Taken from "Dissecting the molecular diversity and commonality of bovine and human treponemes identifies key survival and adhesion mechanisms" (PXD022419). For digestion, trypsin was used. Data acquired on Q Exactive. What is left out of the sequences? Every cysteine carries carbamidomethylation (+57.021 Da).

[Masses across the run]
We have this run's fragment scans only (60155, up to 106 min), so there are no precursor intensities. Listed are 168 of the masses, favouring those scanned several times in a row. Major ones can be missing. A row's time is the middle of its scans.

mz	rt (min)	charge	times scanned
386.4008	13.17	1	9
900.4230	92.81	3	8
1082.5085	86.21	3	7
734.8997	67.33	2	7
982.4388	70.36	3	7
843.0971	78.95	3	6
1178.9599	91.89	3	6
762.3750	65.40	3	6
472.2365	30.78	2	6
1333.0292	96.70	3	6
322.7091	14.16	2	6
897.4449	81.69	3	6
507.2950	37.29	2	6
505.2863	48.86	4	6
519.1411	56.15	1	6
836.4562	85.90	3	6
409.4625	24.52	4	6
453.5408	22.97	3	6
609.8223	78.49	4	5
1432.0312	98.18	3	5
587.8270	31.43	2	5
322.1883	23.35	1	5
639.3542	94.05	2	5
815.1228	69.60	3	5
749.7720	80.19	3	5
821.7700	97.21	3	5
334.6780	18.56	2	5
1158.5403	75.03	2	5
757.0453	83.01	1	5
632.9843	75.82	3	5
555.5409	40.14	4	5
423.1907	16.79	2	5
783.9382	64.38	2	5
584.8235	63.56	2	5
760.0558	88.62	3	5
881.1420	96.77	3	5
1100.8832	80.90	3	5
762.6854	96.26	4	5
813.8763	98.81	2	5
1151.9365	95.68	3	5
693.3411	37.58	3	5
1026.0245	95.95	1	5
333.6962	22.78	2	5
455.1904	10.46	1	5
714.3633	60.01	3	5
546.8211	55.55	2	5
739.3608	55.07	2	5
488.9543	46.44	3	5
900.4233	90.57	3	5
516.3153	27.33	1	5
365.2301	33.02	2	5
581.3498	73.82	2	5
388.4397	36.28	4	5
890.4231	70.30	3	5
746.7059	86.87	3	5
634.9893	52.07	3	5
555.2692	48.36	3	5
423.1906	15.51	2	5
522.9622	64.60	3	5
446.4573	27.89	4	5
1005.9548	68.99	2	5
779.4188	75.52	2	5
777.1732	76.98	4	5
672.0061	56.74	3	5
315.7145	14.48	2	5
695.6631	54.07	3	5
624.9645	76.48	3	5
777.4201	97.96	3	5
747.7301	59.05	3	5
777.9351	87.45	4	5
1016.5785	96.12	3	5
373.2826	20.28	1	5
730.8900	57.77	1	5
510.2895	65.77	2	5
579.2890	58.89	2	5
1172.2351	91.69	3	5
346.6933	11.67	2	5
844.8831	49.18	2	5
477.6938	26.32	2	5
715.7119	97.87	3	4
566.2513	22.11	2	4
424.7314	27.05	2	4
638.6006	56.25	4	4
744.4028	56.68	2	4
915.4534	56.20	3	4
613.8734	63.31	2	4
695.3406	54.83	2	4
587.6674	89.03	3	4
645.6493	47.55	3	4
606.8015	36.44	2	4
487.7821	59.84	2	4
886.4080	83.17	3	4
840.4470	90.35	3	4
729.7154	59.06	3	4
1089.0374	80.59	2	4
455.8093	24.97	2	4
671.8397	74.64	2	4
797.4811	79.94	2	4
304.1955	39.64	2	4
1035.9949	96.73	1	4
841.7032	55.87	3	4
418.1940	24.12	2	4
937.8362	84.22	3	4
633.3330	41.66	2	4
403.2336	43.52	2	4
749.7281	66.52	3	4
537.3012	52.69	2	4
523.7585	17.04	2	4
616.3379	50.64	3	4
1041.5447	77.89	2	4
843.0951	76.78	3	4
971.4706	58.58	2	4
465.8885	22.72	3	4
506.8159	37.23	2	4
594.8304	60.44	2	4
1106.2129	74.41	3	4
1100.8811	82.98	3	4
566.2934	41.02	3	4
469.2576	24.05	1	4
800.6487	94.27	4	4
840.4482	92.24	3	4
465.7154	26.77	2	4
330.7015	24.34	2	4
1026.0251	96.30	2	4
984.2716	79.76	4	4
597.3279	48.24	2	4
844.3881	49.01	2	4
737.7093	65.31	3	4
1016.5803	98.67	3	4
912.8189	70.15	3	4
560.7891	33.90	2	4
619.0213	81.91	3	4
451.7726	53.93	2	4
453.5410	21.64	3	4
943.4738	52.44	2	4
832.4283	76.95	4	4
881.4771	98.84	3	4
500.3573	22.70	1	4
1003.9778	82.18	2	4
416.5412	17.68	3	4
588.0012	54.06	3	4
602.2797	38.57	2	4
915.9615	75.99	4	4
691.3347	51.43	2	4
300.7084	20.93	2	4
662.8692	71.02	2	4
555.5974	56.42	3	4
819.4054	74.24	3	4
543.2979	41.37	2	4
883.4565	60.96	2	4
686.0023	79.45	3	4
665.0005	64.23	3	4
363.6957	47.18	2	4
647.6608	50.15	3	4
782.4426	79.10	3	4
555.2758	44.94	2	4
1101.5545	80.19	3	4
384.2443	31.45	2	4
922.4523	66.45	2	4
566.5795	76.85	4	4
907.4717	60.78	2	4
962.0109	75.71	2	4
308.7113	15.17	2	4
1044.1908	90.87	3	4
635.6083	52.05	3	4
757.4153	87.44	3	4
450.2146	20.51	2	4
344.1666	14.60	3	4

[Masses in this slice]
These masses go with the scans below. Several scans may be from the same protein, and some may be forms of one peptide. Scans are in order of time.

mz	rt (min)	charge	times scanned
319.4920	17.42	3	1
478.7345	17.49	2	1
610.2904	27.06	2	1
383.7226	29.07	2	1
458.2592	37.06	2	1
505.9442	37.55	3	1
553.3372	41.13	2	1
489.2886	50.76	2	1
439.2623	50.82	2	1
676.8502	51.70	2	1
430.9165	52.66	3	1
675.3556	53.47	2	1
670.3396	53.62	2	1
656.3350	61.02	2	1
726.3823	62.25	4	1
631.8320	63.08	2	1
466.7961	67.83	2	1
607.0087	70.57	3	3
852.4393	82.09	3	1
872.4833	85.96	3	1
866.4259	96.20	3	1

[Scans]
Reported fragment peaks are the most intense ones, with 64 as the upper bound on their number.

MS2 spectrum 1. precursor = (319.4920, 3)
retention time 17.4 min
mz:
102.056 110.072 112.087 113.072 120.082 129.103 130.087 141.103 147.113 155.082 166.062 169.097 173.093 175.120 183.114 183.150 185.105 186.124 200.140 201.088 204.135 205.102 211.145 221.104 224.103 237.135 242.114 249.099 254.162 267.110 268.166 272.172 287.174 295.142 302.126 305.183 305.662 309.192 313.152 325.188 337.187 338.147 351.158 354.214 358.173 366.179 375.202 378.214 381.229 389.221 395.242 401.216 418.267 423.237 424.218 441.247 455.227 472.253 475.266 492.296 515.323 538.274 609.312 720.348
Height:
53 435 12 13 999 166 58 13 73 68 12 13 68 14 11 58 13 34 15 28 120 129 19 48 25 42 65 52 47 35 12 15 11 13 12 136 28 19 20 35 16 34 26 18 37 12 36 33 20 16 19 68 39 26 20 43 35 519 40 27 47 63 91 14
Peak labels: 120.082 (immonium F), 472.253 (y4), 110.072 (immonium H), 609.312 (y5), 102.056 (immonium E), 249.099 (int. EH-18), 254.162 (int. PR), 358.173 (y3-17), 375.202 (y3), 455.227 (y4-17), 267.110 (int. EH), 338.147 (int. AEH), 201.088 (y2-18), 720.348 (b6-18), 112.087 (immonium R-17)
Shortlist:
1) FAEHPREA 90%
Looks chimeric with: KAPGSPITGK (3+), giving 147.113 (y1), 200.140 (b2), 204.135 (y2), 305.183 (y3), 354.214 (b4), 418.267 (y4), 441.247 (b5), 515.323 (y5)

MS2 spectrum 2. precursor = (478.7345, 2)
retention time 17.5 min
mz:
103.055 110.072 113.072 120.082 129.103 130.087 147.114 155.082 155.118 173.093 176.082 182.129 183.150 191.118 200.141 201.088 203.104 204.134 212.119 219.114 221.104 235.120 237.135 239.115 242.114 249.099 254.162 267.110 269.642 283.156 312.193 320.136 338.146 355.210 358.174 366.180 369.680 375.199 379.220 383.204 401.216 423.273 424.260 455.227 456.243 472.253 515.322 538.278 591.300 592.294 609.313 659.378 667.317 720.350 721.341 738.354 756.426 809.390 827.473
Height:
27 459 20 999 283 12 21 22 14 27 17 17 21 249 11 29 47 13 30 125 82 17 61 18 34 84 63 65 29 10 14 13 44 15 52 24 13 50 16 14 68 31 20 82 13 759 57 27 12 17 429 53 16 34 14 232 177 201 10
The same neutral mass as scan 1, at another charge and at about the same time. Recurring here: scan 1's y3, y4 and y5.
Peak labels: 120.082 (immonium F), 472.253 (y4), 110.072 (immonium H), 609.313 (y5), 191.118 (a2), 738.354 (b6), 809.390 (y7), 219.114 (b2), 249.099 (int. EH-18), 455.227 (y4-17), 267.110 (int. EH), 254.162 (int. PR), 358.174 (y3-17), 375.199 (y3), 338.146 (int. AEH), 720.350 (b6-18), 201.088 (y2-18), 239.115 (int. EH-28), 592.294 (y5-17), 235.120 (int. HP), 383.204 (int. PRE), 721.341 (b6-17), 320.136 (int. AEH-18), 369.680 (y6(2+)), 591.300 (y5-18)
Shortlist:
1) FAEHPREA 99%

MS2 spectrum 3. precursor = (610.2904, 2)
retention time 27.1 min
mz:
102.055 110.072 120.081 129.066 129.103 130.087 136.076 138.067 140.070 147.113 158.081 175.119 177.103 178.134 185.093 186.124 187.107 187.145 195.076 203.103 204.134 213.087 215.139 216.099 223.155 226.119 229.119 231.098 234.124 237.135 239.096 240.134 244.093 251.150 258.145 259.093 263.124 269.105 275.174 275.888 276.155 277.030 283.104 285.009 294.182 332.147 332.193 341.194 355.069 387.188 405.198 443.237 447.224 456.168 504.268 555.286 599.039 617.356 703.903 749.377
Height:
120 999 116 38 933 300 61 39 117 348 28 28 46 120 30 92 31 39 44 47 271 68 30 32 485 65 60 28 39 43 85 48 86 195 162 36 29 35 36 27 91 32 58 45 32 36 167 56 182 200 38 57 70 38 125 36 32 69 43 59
Peak labels: 129.103 (y1-18), 147.113 (y1), 130.087 (y1-17), 387.188 (y3-18), 258.145 (y2-18), 504.268 (y4), 102.055 (a1), 276.155 (y2), 617.356 (y5), 213.087 (b2-18), 203.103 (a2), 405.198 (y3), 231.098 (b2)
Shortlist:
1) ETNEELVEEK 99%

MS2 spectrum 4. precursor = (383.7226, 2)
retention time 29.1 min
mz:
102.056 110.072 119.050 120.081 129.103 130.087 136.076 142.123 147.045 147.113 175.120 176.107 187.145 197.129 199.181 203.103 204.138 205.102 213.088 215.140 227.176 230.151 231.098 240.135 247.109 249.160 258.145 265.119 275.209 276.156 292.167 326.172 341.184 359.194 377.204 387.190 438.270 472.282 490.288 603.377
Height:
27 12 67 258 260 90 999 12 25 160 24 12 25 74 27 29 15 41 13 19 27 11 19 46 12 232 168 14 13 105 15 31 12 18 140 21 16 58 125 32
Peak labels: nothing assigned
Shortlist: unknown

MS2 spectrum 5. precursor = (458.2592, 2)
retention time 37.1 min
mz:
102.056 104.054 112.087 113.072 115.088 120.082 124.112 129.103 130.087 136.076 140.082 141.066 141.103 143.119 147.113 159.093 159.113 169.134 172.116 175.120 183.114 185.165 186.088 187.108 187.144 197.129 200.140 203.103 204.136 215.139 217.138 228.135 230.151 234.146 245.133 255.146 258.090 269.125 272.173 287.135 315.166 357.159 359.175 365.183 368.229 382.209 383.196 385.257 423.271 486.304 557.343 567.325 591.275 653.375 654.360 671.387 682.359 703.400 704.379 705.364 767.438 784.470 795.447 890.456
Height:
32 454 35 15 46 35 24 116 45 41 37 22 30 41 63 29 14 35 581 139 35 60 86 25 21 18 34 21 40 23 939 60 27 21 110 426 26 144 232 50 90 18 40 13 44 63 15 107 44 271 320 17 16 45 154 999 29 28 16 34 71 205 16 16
Peak labels: 671.387 (y6), 217.138 (a2), 104.054 (immonium M), 255.146 (y2-17), 557.343 (y5), 486.304 (y4), 272.173 (y2), 784.470 (y7), 654.360 (y6-17), 269.125 (int. NAT-18), 175.120 (y1), 245.133 (b2), 385.257 (y3), 186.088 (int. NA), 767.438 (y7-17), 228.135 (int. LN), 287.135 (int. NAT), 653.375 (y6-18), 368.229 (y3-17), 359.175 (b3), 112.087 (immonium R-17), 200.140 (int. LN-28), 215.139 (int. TL), 187.144 (int. TL-28), 197.129 (int. TL-18)
Shortlist:
1) MLNATLPR 99%

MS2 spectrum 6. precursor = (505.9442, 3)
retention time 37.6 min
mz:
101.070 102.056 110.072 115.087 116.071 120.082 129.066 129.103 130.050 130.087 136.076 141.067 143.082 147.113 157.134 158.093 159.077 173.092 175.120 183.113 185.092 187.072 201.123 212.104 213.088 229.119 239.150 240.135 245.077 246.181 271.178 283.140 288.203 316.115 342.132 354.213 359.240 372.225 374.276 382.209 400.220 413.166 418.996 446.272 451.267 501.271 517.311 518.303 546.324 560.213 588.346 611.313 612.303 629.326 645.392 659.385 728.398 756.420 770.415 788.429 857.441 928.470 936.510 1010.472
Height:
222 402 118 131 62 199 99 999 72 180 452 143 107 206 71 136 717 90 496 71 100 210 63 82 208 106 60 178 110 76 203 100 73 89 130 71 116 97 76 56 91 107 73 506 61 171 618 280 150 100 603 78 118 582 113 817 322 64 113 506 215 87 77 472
Peak labels: 659.385 (y7), 159.077 (int. AS), 517.311 (y5), 588.346 (y6), 629.326 (b6), 446.272 (y4), 788.429 (y8), 175.120 (y1), 102.056 (immonium E), 728.398 (b7), 101.070 (immonium Q), 857.441 (b8), 271.178 (b3), 501.271 (b5), 141.067 (int. AS-18), 158.093 (y1-17), 115.087 (int. AA-28), 612.303 (b6-17), 359.240 (y3), 770.415 (y8-18), 143.082 (int. AA), 229.119 (int. VE), 372.225 (b4), 173.092 (int. AT), 928.470 (b9), 611.313 (b6-18), 288.203 (y2), 354.213 (b4-18), 183.113 (b2-17), 201.123 (int. VE-28)
Shortlist:
1) KAATEQVEAAASALR 99%

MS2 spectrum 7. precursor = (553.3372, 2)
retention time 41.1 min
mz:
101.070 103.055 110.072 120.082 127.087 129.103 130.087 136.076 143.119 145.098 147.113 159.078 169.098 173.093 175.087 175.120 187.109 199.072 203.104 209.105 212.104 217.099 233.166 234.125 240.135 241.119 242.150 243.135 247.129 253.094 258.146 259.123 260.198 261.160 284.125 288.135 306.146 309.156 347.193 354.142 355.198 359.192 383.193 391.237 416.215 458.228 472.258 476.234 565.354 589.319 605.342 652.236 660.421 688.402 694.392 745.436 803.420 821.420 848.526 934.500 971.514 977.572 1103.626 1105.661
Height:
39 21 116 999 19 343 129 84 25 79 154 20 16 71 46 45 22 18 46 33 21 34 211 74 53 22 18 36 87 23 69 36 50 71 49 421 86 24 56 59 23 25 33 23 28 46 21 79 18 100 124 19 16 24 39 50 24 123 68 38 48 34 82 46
Peak labels: 120.082 (immonium F), 129.103 (y1-18), 147.113 (y1), 130.087 (y1-17), 258.146 (b2), 848.526 (y7), 240.135 (b2-18), 260.198 (y2), 1105.661 (prec), 101.070 (immonium Q), 977.572 (y8), 241.119 (b2-17)
Shortlist:
1) KEFLQTVLK 99%
Looks chimeric with: NFTDHAPADVIEAEK (3+), giving 347.193 (y3), 476.234 (y4), 589.319 (y5), 803.420 (y7), 971.514 (y9)

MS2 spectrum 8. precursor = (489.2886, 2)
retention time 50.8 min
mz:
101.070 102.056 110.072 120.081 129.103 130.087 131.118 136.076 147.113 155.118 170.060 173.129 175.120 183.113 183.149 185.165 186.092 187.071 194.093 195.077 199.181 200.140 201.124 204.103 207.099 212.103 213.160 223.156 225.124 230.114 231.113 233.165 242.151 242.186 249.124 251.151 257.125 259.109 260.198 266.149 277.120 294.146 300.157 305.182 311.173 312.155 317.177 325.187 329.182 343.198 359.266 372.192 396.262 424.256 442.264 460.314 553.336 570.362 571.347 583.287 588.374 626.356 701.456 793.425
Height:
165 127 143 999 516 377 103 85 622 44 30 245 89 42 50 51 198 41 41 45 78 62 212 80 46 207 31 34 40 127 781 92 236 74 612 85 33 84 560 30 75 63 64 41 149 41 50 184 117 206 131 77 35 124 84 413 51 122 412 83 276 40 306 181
Peak labels: 120.081 (immonium F), 147.113 (y1), 249.124 (a2), 260.198 (y2), 129.103 (y1-18), 460.314 (y4), 571.347 (y5-17), 130.087 (y1-17), 701.456 (y6), 588.374 (y5), 173.129 (int. TV-28), 242.151 (int. LQ), 201.124 (int. TV), 212.103 (int. QT-18), 343.198 (int. LQT), 325.187 (int. LQT-18), 101.070 (immonium Q), 311.173 (int. QTV-18), 359.266 (y3), 230.114 (int. QT), 102.056 (a1), 570.362 (y5-18), 329.182 (int. QTV), 259.109 (b2-18), 442.264 (int. LQTV), 372.192 (b3-18), 277.120 (b2), 242.186 (y2-18), 185.165 (int. VL-28), 183.113 (int. TV-18), 213.160 (int. VL)
Shortlist:
1) EFLQTVLK 99%

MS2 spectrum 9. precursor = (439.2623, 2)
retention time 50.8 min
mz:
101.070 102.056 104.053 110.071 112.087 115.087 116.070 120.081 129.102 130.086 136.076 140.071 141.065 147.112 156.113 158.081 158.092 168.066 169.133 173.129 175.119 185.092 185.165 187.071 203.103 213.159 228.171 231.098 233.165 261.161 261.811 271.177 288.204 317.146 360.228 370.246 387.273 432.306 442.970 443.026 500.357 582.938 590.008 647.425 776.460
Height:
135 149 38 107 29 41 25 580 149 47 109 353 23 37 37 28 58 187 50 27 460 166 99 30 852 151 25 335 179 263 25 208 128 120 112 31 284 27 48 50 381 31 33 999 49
Peak labels: 647.425 (y5), 203.103 (a2), 120.081 (immonium F), 175.119 (y1), 500.357 (y4), 231.098 (b2), 387.273 (y3), 261.161 (int. FL), 271.177 (y2-17), 233.165 (int. FL-28), 213.159 (int. LV), 102.056 (immonium E), 288.204 (y2), 360.228 (int. FLV), 185.165 (int. LV-28), 158.092 (y1-17), 370.246 (y3-17), 112.087 (immonium R-17)
Shortlist:
1) TEFLVLR 99%

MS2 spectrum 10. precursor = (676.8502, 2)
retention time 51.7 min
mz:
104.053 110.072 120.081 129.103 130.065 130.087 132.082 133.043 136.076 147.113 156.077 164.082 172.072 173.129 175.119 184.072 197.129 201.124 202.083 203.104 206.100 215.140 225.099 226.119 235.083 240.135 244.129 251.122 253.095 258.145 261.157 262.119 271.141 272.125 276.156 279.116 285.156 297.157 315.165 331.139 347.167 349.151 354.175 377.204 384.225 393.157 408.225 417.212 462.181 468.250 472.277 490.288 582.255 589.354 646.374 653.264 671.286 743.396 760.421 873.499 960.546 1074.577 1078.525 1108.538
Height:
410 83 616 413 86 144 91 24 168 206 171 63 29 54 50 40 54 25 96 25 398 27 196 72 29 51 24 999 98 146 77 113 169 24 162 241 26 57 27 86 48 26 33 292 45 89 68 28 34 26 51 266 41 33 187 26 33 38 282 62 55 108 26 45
Peak labels: 251.122 (a2), 120.081 (immonium F), 129.103 (y1-18), 104.053 (immonium M), 377.204 (y3), 760.421 (y7), 490.288 (y4), 279.116 (b2), 147.113 (y1), 646.374 (y6), 271.141 (int. NGV), 276.156 (y2), 258.145 (y2-18), 130.087 (y1-17), 262.119 (int. FN), 1074.577 (y10), 202.083 (int. NS), 393.157 (b3), 331.139 (int. FNS-18), 873.499 (y8), 297.157 (int. NSI-18), 960.546 (y9), 173.129 (int. SI-28), 197.129 (int. LT-18), 472.277 (y4-18), 384.225 (int. INGV), 184.072 (int. NS-18), 743.396 (y7-17), 462.181 (b4-18), 589.354 (y5), 172.072 (int. NG), 215.140 (int. LT), 315.165 (int. NSI), 285.156 (int. ING), 349.151 (int. FNS), 201.124 (int. SI)
Shortlist:
1) MFNSINGVLTEK 99%

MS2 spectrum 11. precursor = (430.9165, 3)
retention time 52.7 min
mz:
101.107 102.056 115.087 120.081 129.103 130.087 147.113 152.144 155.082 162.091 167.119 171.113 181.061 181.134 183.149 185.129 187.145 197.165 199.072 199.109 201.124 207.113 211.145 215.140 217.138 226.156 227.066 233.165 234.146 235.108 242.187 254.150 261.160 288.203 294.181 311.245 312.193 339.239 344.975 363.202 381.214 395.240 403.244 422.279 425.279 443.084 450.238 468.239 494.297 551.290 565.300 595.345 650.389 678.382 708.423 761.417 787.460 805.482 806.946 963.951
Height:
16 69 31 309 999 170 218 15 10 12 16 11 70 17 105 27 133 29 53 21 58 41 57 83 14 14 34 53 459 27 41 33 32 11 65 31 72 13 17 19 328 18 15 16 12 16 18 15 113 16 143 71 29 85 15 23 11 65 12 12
Peak labels: 129.103 (y1-18), 234.146 (y2), 381.214 (y3), 120.081 (immonium F), 147.113 (y1), 130.087 (y1-17), 565.300 (b5-18), 187.145 (int. LT-28), 494.297 (y4), 183.149 (int. PL-28), 678.382 (b6-18), 215.140 (int. LT), 312.193 (int. PLT), 595.345 (y5), 102.056 (a1), 805.482 (y7), 294.181 (int. PLT-18), 211.145 (int. PL), 233.165 (int. LF-28), 242.187 (int. LK), 207.113 (int. FS-28), 227.066 (b2-18), 261.160 (int. LF), 235.108 (int. FS), 363.202 (y3-18), 101.107 (immonium K), 403.244 (y7(2+)), 708.423 (y6), 226.156 (int. KP), 339.239 (int. LKP), 425.279 (int. PLTL)
Shortlist:
1) EDLKPLTLFSK 99%

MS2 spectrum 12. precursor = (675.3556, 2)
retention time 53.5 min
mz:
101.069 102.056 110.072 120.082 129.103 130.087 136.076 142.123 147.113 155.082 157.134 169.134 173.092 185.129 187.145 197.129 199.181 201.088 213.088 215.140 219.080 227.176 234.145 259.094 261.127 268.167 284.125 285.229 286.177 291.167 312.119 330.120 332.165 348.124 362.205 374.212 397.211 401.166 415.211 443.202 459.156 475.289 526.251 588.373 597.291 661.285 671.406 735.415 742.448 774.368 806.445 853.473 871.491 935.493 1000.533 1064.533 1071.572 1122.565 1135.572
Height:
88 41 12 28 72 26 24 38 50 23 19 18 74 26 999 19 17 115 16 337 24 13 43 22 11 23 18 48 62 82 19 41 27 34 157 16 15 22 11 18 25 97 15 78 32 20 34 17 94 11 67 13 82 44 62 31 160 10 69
Peak labels: 187.145 (a2), 215.140 (b2), 1071.572 (y11-64), 362.205 (y4), 201.088 (int. AE), 475.289 (y5), 742.448 (y8-64), 291.167 (y3), 871.491 (y9-64), 588.373 (y6), 173.092 (int. AE-28), 129.103 (y1-18), 1135.572 (y11), 806.445 (y8), 1000.533 (y10-64), 286.177 (b3), 147.113 (y1), 935.493 (y9), 234.145 (y2), 102.056 (immonium E), 348.124 (int. EAM(+15.99)), 597.291 (b6-18), 1064.533 (y10), 332.165 (int. AM(+15.99)L), 185.129 (int. LA), 130.087 (y1-17), 219.080 (int. AM(+15.99)), 268.167 (b3-18), 259.094 (int. EE), 401.166 (int. AEEA), 157.134 (int. LA-28), 197.129 (b2-18), 735.415 (y7), 199.181 (int. LL-28), 374.212 (int. M(+15.99)LL), 397.211 (b4-18), 526.251 (b5-18), 227.176 (int. LL), 261.127 (int. M(+15.99)L)
Shortlist:
1) TLAEEAM(+15.99)LLAGSK 99%

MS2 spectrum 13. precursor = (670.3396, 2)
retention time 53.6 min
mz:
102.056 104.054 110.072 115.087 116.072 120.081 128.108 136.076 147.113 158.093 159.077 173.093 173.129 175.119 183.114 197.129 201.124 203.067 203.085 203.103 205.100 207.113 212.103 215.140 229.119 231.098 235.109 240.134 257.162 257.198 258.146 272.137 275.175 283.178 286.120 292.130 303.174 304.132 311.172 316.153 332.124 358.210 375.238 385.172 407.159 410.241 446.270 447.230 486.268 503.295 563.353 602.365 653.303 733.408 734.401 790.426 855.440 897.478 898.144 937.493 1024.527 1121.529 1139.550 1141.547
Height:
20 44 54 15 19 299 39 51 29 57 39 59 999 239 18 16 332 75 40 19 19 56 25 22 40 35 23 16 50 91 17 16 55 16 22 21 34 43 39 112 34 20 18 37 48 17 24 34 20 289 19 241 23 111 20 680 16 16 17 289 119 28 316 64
Peak labels: 173.129 (a2), 790.426 (y8), 201.124 (b2), 1139.550 (y11), 120.081 (immonium F), 503.295 (y5), 937.493 (y9), 602.365 (y6), 175.119 (y1), 1024.527 (y10), 316.153 (b3), 733.408 (y7), 203.067 (int. DS), 173.093 (int. AT), 158.093 (y1-17), 207.113 (int. SF-28), 257.162 (y2-17), 407.159 (int. DSFG), 104.054 (immonium M), 229.119 (int. LD), 385.172 (b4-18), 1121.529 (y11-18), 446.270 (y4), 235.109 (int. SF), 292.130 (int. SFG), 486.268 (y5-17), 358.210 (y3-17), 183.114 (b2-18), 375.238 (y3)
Shortlist:
1) SLDSFGMVGATVR 99%

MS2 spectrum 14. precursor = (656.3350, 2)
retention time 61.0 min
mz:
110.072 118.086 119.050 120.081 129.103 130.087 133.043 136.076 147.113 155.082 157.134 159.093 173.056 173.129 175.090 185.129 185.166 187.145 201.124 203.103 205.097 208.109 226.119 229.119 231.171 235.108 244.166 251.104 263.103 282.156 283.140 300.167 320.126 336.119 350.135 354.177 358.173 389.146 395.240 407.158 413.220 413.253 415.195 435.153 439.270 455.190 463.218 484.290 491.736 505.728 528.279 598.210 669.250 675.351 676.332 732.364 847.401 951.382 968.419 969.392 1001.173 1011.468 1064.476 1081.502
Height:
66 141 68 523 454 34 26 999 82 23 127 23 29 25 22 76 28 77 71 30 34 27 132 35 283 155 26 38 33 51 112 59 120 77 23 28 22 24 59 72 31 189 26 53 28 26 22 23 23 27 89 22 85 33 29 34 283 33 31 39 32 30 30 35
Peak labels: 136.076 (immonium Y), 120.081 (immonium F), 847.401 (b8), 231.171 (y2), 413.253 (b4), 235.108 (int. YA), 118.086 (y1), 157.134 (int. AL-28), 320.126 (int. DFG), 283.140 (b3-17), 528.279 (b5), 336.119 (int. GDY), 185.129 (int. AL), 407.158 (int. GDYA), 201.124 (int. ID-28), 300.167 (b3), 395.240 (b4-18), 435.153 (int. DFGD), 282.156 (b3-18), 229.119 (int. ID), 1081.502 (b10), 732.364 (b7), 205.097 (int. FG), 263.103 (int. DF), 675.351 (b6), 1064.476 (b10-17), 173.056 (int. GD), 505.728 (b9(2+)), 415.195 (b8-18(2+)), 350.135 (int. DYA), 463.218 (int. DYAL), 358.173 (b7-17(2+))
Shortlist:
1) GNKIDFGDYALV 99%

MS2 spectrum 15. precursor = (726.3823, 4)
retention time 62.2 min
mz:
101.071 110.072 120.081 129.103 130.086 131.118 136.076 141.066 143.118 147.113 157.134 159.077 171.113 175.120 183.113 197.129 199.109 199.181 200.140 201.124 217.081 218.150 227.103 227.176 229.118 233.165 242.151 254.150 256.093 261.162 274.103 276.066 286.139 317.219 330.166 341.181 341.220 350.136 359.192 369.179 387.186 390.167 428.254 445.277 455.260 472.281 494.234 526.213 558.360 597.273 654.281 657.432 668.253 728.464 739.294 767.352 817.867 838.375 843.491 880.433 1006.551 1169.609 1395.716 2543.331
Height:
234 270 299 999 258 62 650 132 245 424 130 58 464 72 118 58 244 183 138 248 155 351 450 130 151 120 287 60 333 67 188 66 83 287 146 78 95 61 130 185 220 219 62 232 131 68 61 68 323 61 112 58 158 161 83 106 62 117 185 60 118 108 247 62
Peak labels: 129.103 (y1-18), 136.076 (immonium Y), 171.113 (b2), 227.103 (int. PE), 147.113 (y1), 218.150 (y2), 256.093 (int. GTD-18), 558.360 (y5), 242.151 (int. LQ), 317.219 (y3), 110.072 (immonium H), 130.086 (y1-17), 201.124 (y2-17), 1395.716 (y12), 143.118 (a2), 199.109 (int. PE-28), 101.071 (immonium Q), 445.277 (y4), 387.186 (b4), 390.167 (int. PEY), 274.103 (int. GTD), 369.179 (b4-18), 843.491 (y8), 199.181 (int. IL-28), 728.464 (y7), 668.253 (int. PEYYD), 217.081 (int. TD), 229.118 (int. DI), 330.166 (int. TDI), 200.140 (y2-18), 141.066 (int. GT-18), 227.176 (int. IL), 359.192 (a4), 1006.551 (y9), 1169.609 (y10), 341.220 (int. VIQ), 739.294 (int. PEYYDA), 286.139 (int. DAV), 276.066 (int. DC), 428.254 (y4-17), 494.234 (int. LQHD), 350.136 (int. YDA), 254.150 (b3-18), 657.432 (y6), 159.077 (int. GT)
Shortlist:
1) LGTDILLQHDCIKPEYYDAVIQVAK 99%

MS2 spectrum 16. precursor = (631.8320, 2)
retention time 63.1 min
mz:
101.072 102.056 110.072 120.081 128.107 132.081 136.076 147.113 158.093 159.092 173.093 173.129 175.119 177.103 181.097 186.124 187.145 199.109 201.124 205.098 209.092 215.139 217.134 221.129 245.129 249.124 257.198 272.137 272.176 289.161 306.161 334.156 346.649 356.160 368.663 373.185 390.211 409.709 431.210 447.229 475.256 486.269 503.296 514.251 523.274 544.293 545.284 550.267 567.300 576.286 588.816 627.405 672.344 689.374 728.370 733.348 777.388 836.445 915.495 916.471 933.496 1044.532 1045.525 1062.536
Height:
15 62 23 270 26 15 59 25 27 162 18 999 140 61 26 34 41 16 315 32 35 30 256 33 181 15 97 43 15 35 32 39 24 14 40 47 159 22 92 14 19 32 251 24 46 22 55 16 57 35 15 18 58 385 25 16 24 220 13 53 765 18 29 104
Peak labels: 173.129 (a2), 933.496 (y7), 689.374 (y5), 201.124 (b2), 120.081 (immonium F), 217.134 (int. PF-28), 503.296 (y4), 836.445 (y6), 245.129 (int. PF), 159.092 (immonium W), 390.211 (y3), 175.119 (y1), 1062.536 (y8), 431.210 (int. PFW), 102.056 (immonium E), 672.344 (y5-17), 916.471 (y7-17), 373.185 (y3-17), 272.137 (y2-17), 187.145 (int. LT-28), 334.156 (int. FW), 289.161 (y2), 306.161 (int. FW-28), 486.269 (y4-17), 215.139 (int. LT), 158.093 (y1-17), 544.293 (int. PFWL), 1044.532 (y8-18)
Shortlist:
1) SLEPFWLTNR 99%

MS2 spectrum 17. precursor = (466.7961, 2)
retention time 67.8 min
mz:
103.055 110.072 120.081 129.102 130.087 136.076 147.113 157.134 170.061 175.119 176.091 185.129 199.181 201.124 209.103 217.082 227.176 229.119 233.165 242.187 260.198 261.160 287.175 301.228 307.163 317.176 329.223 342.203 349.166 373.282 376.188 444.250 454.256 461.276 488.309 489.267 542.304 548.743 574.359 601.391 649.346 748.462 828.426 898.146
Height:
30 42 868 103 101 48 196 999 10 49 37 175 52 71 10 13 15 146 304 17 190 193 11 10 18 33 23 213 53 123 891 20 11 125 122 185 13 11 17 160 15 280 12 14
Peak labels: 157.134 (a2), 376.188 (int. FLD), 120.081 (immonium F), 233.165 (int. LF-28), 748.462 (y6), 342.203 (int. LDL), 147.113 (y1), 261.160 (int. LF), 260.198 (y2), 185.129 (b2), 601.391 (y5), 229.119 (int. LD), 373.282 (y3), 488.309 (y4), 129.102 (y1-18), 130.087 (y1-17), 201.124 (int. LD-28), 199.181 (int. LI-28), 242.187 (y2-18), 227.176 (int. LI), 542.304 (b5-18)
Shortlist:
1) ALFLDLIK 99%

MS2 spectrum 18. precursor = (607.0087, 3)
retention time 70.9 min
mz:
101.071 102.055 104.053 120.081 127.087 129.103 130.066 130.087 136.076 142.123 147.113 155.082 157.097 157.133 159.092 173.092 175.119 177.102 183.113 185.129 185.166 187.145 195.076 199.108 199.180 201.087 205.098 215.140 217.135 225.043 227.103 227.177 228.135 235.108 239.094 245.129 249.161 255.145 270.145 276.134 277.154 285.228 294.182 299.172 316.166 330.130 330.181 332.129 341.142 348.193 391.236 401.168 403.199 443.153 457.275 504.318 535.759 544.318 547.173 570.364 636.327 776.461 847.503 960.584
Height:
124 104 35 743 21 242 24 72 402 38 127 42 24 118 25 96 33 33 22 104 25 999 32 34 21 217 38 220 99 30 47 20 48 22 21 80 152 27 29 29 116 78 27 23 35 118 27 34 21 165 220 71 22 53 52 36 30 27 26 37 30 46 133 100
Peak labels: 187.145 (a2), 120.081 (immonium F), 129.103 (y1-18), 215.140 (b2), 391.236 (y3), 201.087 (int. AE), 847.503 (y8), 147.113 (y1), 330.130 (int. AEE), 157.133 (int. LA-28), 277.154 (y2-17), 102.055 (immonium E), 185.129 (int. LA), 960.584 (y9), 217.135 (int. PF-28), 173.092 (int. AE-28), 245.129 (int. PF), 130.087 (y1-17), 401.168 (int. AEEA), 776.461 (y7), 504.318 (y4), 104.053 (immonium M), 332.129 (int. EAM), 294.182 (y2), 199.180 (int. LL-28), 227.177 (int. LL)
Shortlist:
1) TLAEEAMLLAGSKLPFK 99%

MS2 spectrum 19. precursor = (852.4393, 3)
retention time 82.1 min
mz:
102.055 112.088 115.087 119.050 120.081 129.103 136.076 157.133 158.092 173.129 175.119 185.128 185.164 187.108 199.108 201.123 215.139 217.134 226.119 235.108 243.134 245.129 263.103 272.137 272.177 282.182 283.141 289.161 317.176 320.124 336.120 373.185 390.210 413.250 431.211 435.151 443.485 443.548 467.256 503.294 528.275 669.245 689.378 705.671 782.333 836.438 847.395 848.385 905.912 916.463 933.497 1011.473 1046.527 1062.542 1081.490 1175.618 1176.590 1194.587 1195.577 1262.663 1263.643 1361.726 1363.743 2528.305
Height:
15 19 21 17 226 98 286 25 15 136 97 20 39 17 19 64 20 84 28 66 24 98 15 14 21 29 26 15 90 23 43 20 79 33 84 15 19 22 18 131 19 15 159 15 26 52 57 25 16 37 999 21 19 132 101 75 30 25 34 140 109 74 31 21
Against scan 14, this peptide measures about 1243.64 Da heavier. Shared peaks include scan 14's b4, b5, b8 and b10. Shifted by that mass: scan 14's y1 to 1361.726 (y11 here).
Peak labels: 933.497 (y7), 136.076 (immonium Y), 120.081 (immonium F), 689.378 (y5), 1262.663 (y10), 173.129 (int. SL-28), 1062.542 (y8), 503.294 (y4), 1081.490 (b10), 245.129 (int. PF), 175.119 (y1), 217.134 (int. PF-28), 431.211 (int. PFW), 390.210 (y3), 1175.618 (y9), 1361.726 (y11), 235.108 (int. YA), 201.123 (int. SL), 847.395 (b8), 836.438 (y6), 336.120 (int. GDY), 916.463 (y7-17), 413.250 (b4), 1176.590 (b11-18), 283.141 (b3-17), 1194.587 (b11), 157.133 (int. AL-28), 243.134 (int. LE), 320.124 (int. DFG), 272.177 (a3), 185.128 (int. AL), 215.139 (int. LT), 373.185 (y3-17), 528.275 (b5), 112.088 (immonium R-17), 467.256 (y7(2+)), 187.108 (int. VS), 158.092 (y1-17), 263.103 (int. DF), 435.151 (int. DFGD), 289.161 (y2), 102.055 (immonium E), 272.137 (y2-17)
Shortlist:
1) GNKIDFGDYALVSLEPFWLTNR 99%

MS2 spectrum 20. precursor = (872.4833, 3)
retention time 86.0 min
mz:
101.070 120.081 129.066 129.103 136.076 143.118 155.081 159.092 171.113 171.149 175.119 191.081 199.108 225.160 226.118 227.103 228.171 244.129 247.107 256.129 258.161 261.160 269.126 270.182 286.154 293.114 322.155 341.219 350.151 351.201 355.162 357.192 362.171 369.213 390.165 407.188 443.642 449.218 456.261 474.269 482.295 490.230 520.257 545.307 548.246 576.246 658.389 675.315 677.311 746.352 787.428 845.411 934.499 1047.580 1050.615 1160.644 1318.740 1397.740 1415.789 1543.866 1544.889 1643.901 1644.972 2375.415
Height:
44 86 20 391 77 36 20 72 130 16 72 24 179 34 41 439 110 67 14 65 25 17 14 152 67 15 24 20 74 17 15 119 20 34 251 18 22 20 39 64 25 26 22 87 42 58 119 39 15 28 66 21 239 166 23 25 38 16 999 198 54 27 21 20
Peak labels: 1415.789 (y13), 227.103 (int. PE), 390.165 (int. PEY), 934.499 (y8), 199.108 (int. PE-28), 1047.580 (y9), 270.182 (int. VAV), 171.113 (int. VA), 357.192 (int. WVA), 658.389 (y6), 228.171 (int. VK), 545.307 (y5), 120.081 (immonium F), 136.076 (immonium Y), 350.151 (int. YW), 159.092 (immonium W), 175.119 (y1), 286.154 (y2-18), 787.428 (y7), 256.129 (int. PGT), 474.269 (y4), 576.246 (int. PEYW), 101.070 (a2), 226.118 (b3), 675.315 (int. PEYWV), 456.261 (y4-18), 1318.740 (y12), 143.118 (int. VA-28), 369.213 (int. PGTI), 746.352 (int. PEYWVA), 482.295 (int. PGTII), 322.155 (int. YW-28), 520.257 (int. YWVA), 155.081 (int. PG), 129.066 (b2), 449.218 (int. YWV), 261.160 (int. IF), 355.162 (b4), 293.114 (int. EY)
Shortlist:
1) GAPEYWVAVVKPGTIIFELAGIER 99%

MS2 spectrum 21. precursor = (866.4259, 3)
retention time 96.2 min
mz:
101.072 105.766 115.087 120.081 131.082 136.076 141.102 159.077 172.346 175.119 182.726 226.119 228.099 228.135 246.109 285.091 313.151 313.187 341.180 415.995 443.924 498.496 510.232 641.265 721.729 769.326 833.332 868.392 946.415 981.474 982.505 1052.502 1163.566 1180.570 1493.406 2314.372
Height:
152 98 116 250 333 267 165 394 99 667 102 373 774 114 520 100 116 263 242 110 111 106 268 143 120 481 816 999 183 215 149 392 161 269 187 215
Peak labels: 868.392 (y7), 228.099 (b3-18), 175.119 (y1), 246.109 (b3), 769.326 (y6), 159.077 (b2), 1052.502 (y9), 226.119 (int. PQ), 131.082 (a2), 1180.570 (y10), 510.232 (y4), 136.076 (immonium Y), 313.187 (int. IQA), 120.081 (immonium F), 341.180 (b4-18), 981.474 (y8), 1163.566 (y10-17), 101.072 (immonium Q), 641.265 (y5), 313.151 (int. PQS), 228.135 (int. VQ)
Shortlist:
1) SASIPQSEFEDIIQALVQMGYDR 90%

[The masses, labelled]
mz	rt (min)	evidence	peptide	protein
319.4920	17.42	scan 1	FAEHPREA	rplP
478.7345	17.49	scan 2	FAEHPREA	rplP
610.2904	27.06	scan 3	ETNEELVEEK	Cyclic nucleotide-binding domain protein (A0A0B7GQQ2)
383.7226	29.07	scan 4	unlabelled	-
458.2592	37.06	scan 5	MLNATLPR	Lipoprotein (A0A0B7GUR7)
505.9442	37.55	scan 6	KAATEQVEAAASALR	ruvA
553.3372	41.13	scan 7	KEFLQTVLK	Lipoprotein (A0A0B7GUR7)
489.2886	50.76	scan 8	EFLQTVLK	Lipoprotein (A0A0B7GUR7)
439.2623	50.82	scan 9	TEFLVLR	Uncharacterized protein (A0A0B7GR41)
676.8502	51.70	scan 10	MFNSINGVLTEK	ruvA
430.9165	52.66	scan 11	EDLKPLTLFSK	Cyclic nucleotide-binding domain protein (A0A0B7GQQ2)
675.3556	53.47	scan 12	TLAEEAM(+15.99)LLAGSK	rplP
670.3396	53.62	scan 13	SLDSFGMVGATVR	ruvA
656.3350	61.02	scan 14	GNKIDFGDYALV	rplP
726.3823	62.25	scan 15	LGTDILLQHDCIKPEYYDAVIQVAK	ulaC
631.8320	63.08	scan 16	SLEPFWLTNR	rplP
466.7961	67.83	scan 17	ALFLDLIK	ruvA
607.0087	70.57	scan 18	TLAEEAMLLAGSKLPFK	rplP
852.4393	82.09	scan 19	GNKIDFGDYALVSLEPFWLTNR	rplP
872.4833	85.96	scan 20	GAPEYWVAVVKPGTIIFELAGIER	rplP
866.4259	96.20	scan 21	SASIPQSEFEDIIQALVQMGYDR	ruvA

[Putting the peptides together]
- Scans 1, 2, 12, 14, 16, 18, 19 and 20: 7 peptides of Large ribosomal subunit protein uL16 (rplP, A0A0B7GX64, Treponema phagedenis). These scans cover residues 25-46, 89-129 and 132-139 of its 139 residues.
- Scans 3 and 11: 2 peptides of Cyclic nucleotide-binding domain protein (FUT82_06200, A0A0B7GQQ2, Treponema phagedenis). These scans cover residues 27-37 and 147-156 of its 191 residues.
- Scans 5, 7 and 8: 3 peptides of Lipoprotein (FUT82_08650, A0A0B7GUR7, Treponema phagedenis). These scans cover residues 49-56 and 93-101 of its 146 residues.
- Scans 6, 10, 13, 17 and 21: 5 peptides of Holliday junction branch migration complex subunit RuvA (ruvA, A0A0B7GU66, Treponema phagedenis). These scans cover residues 1-12, 34-46, 70-77 and 141-178 of its 203 residues.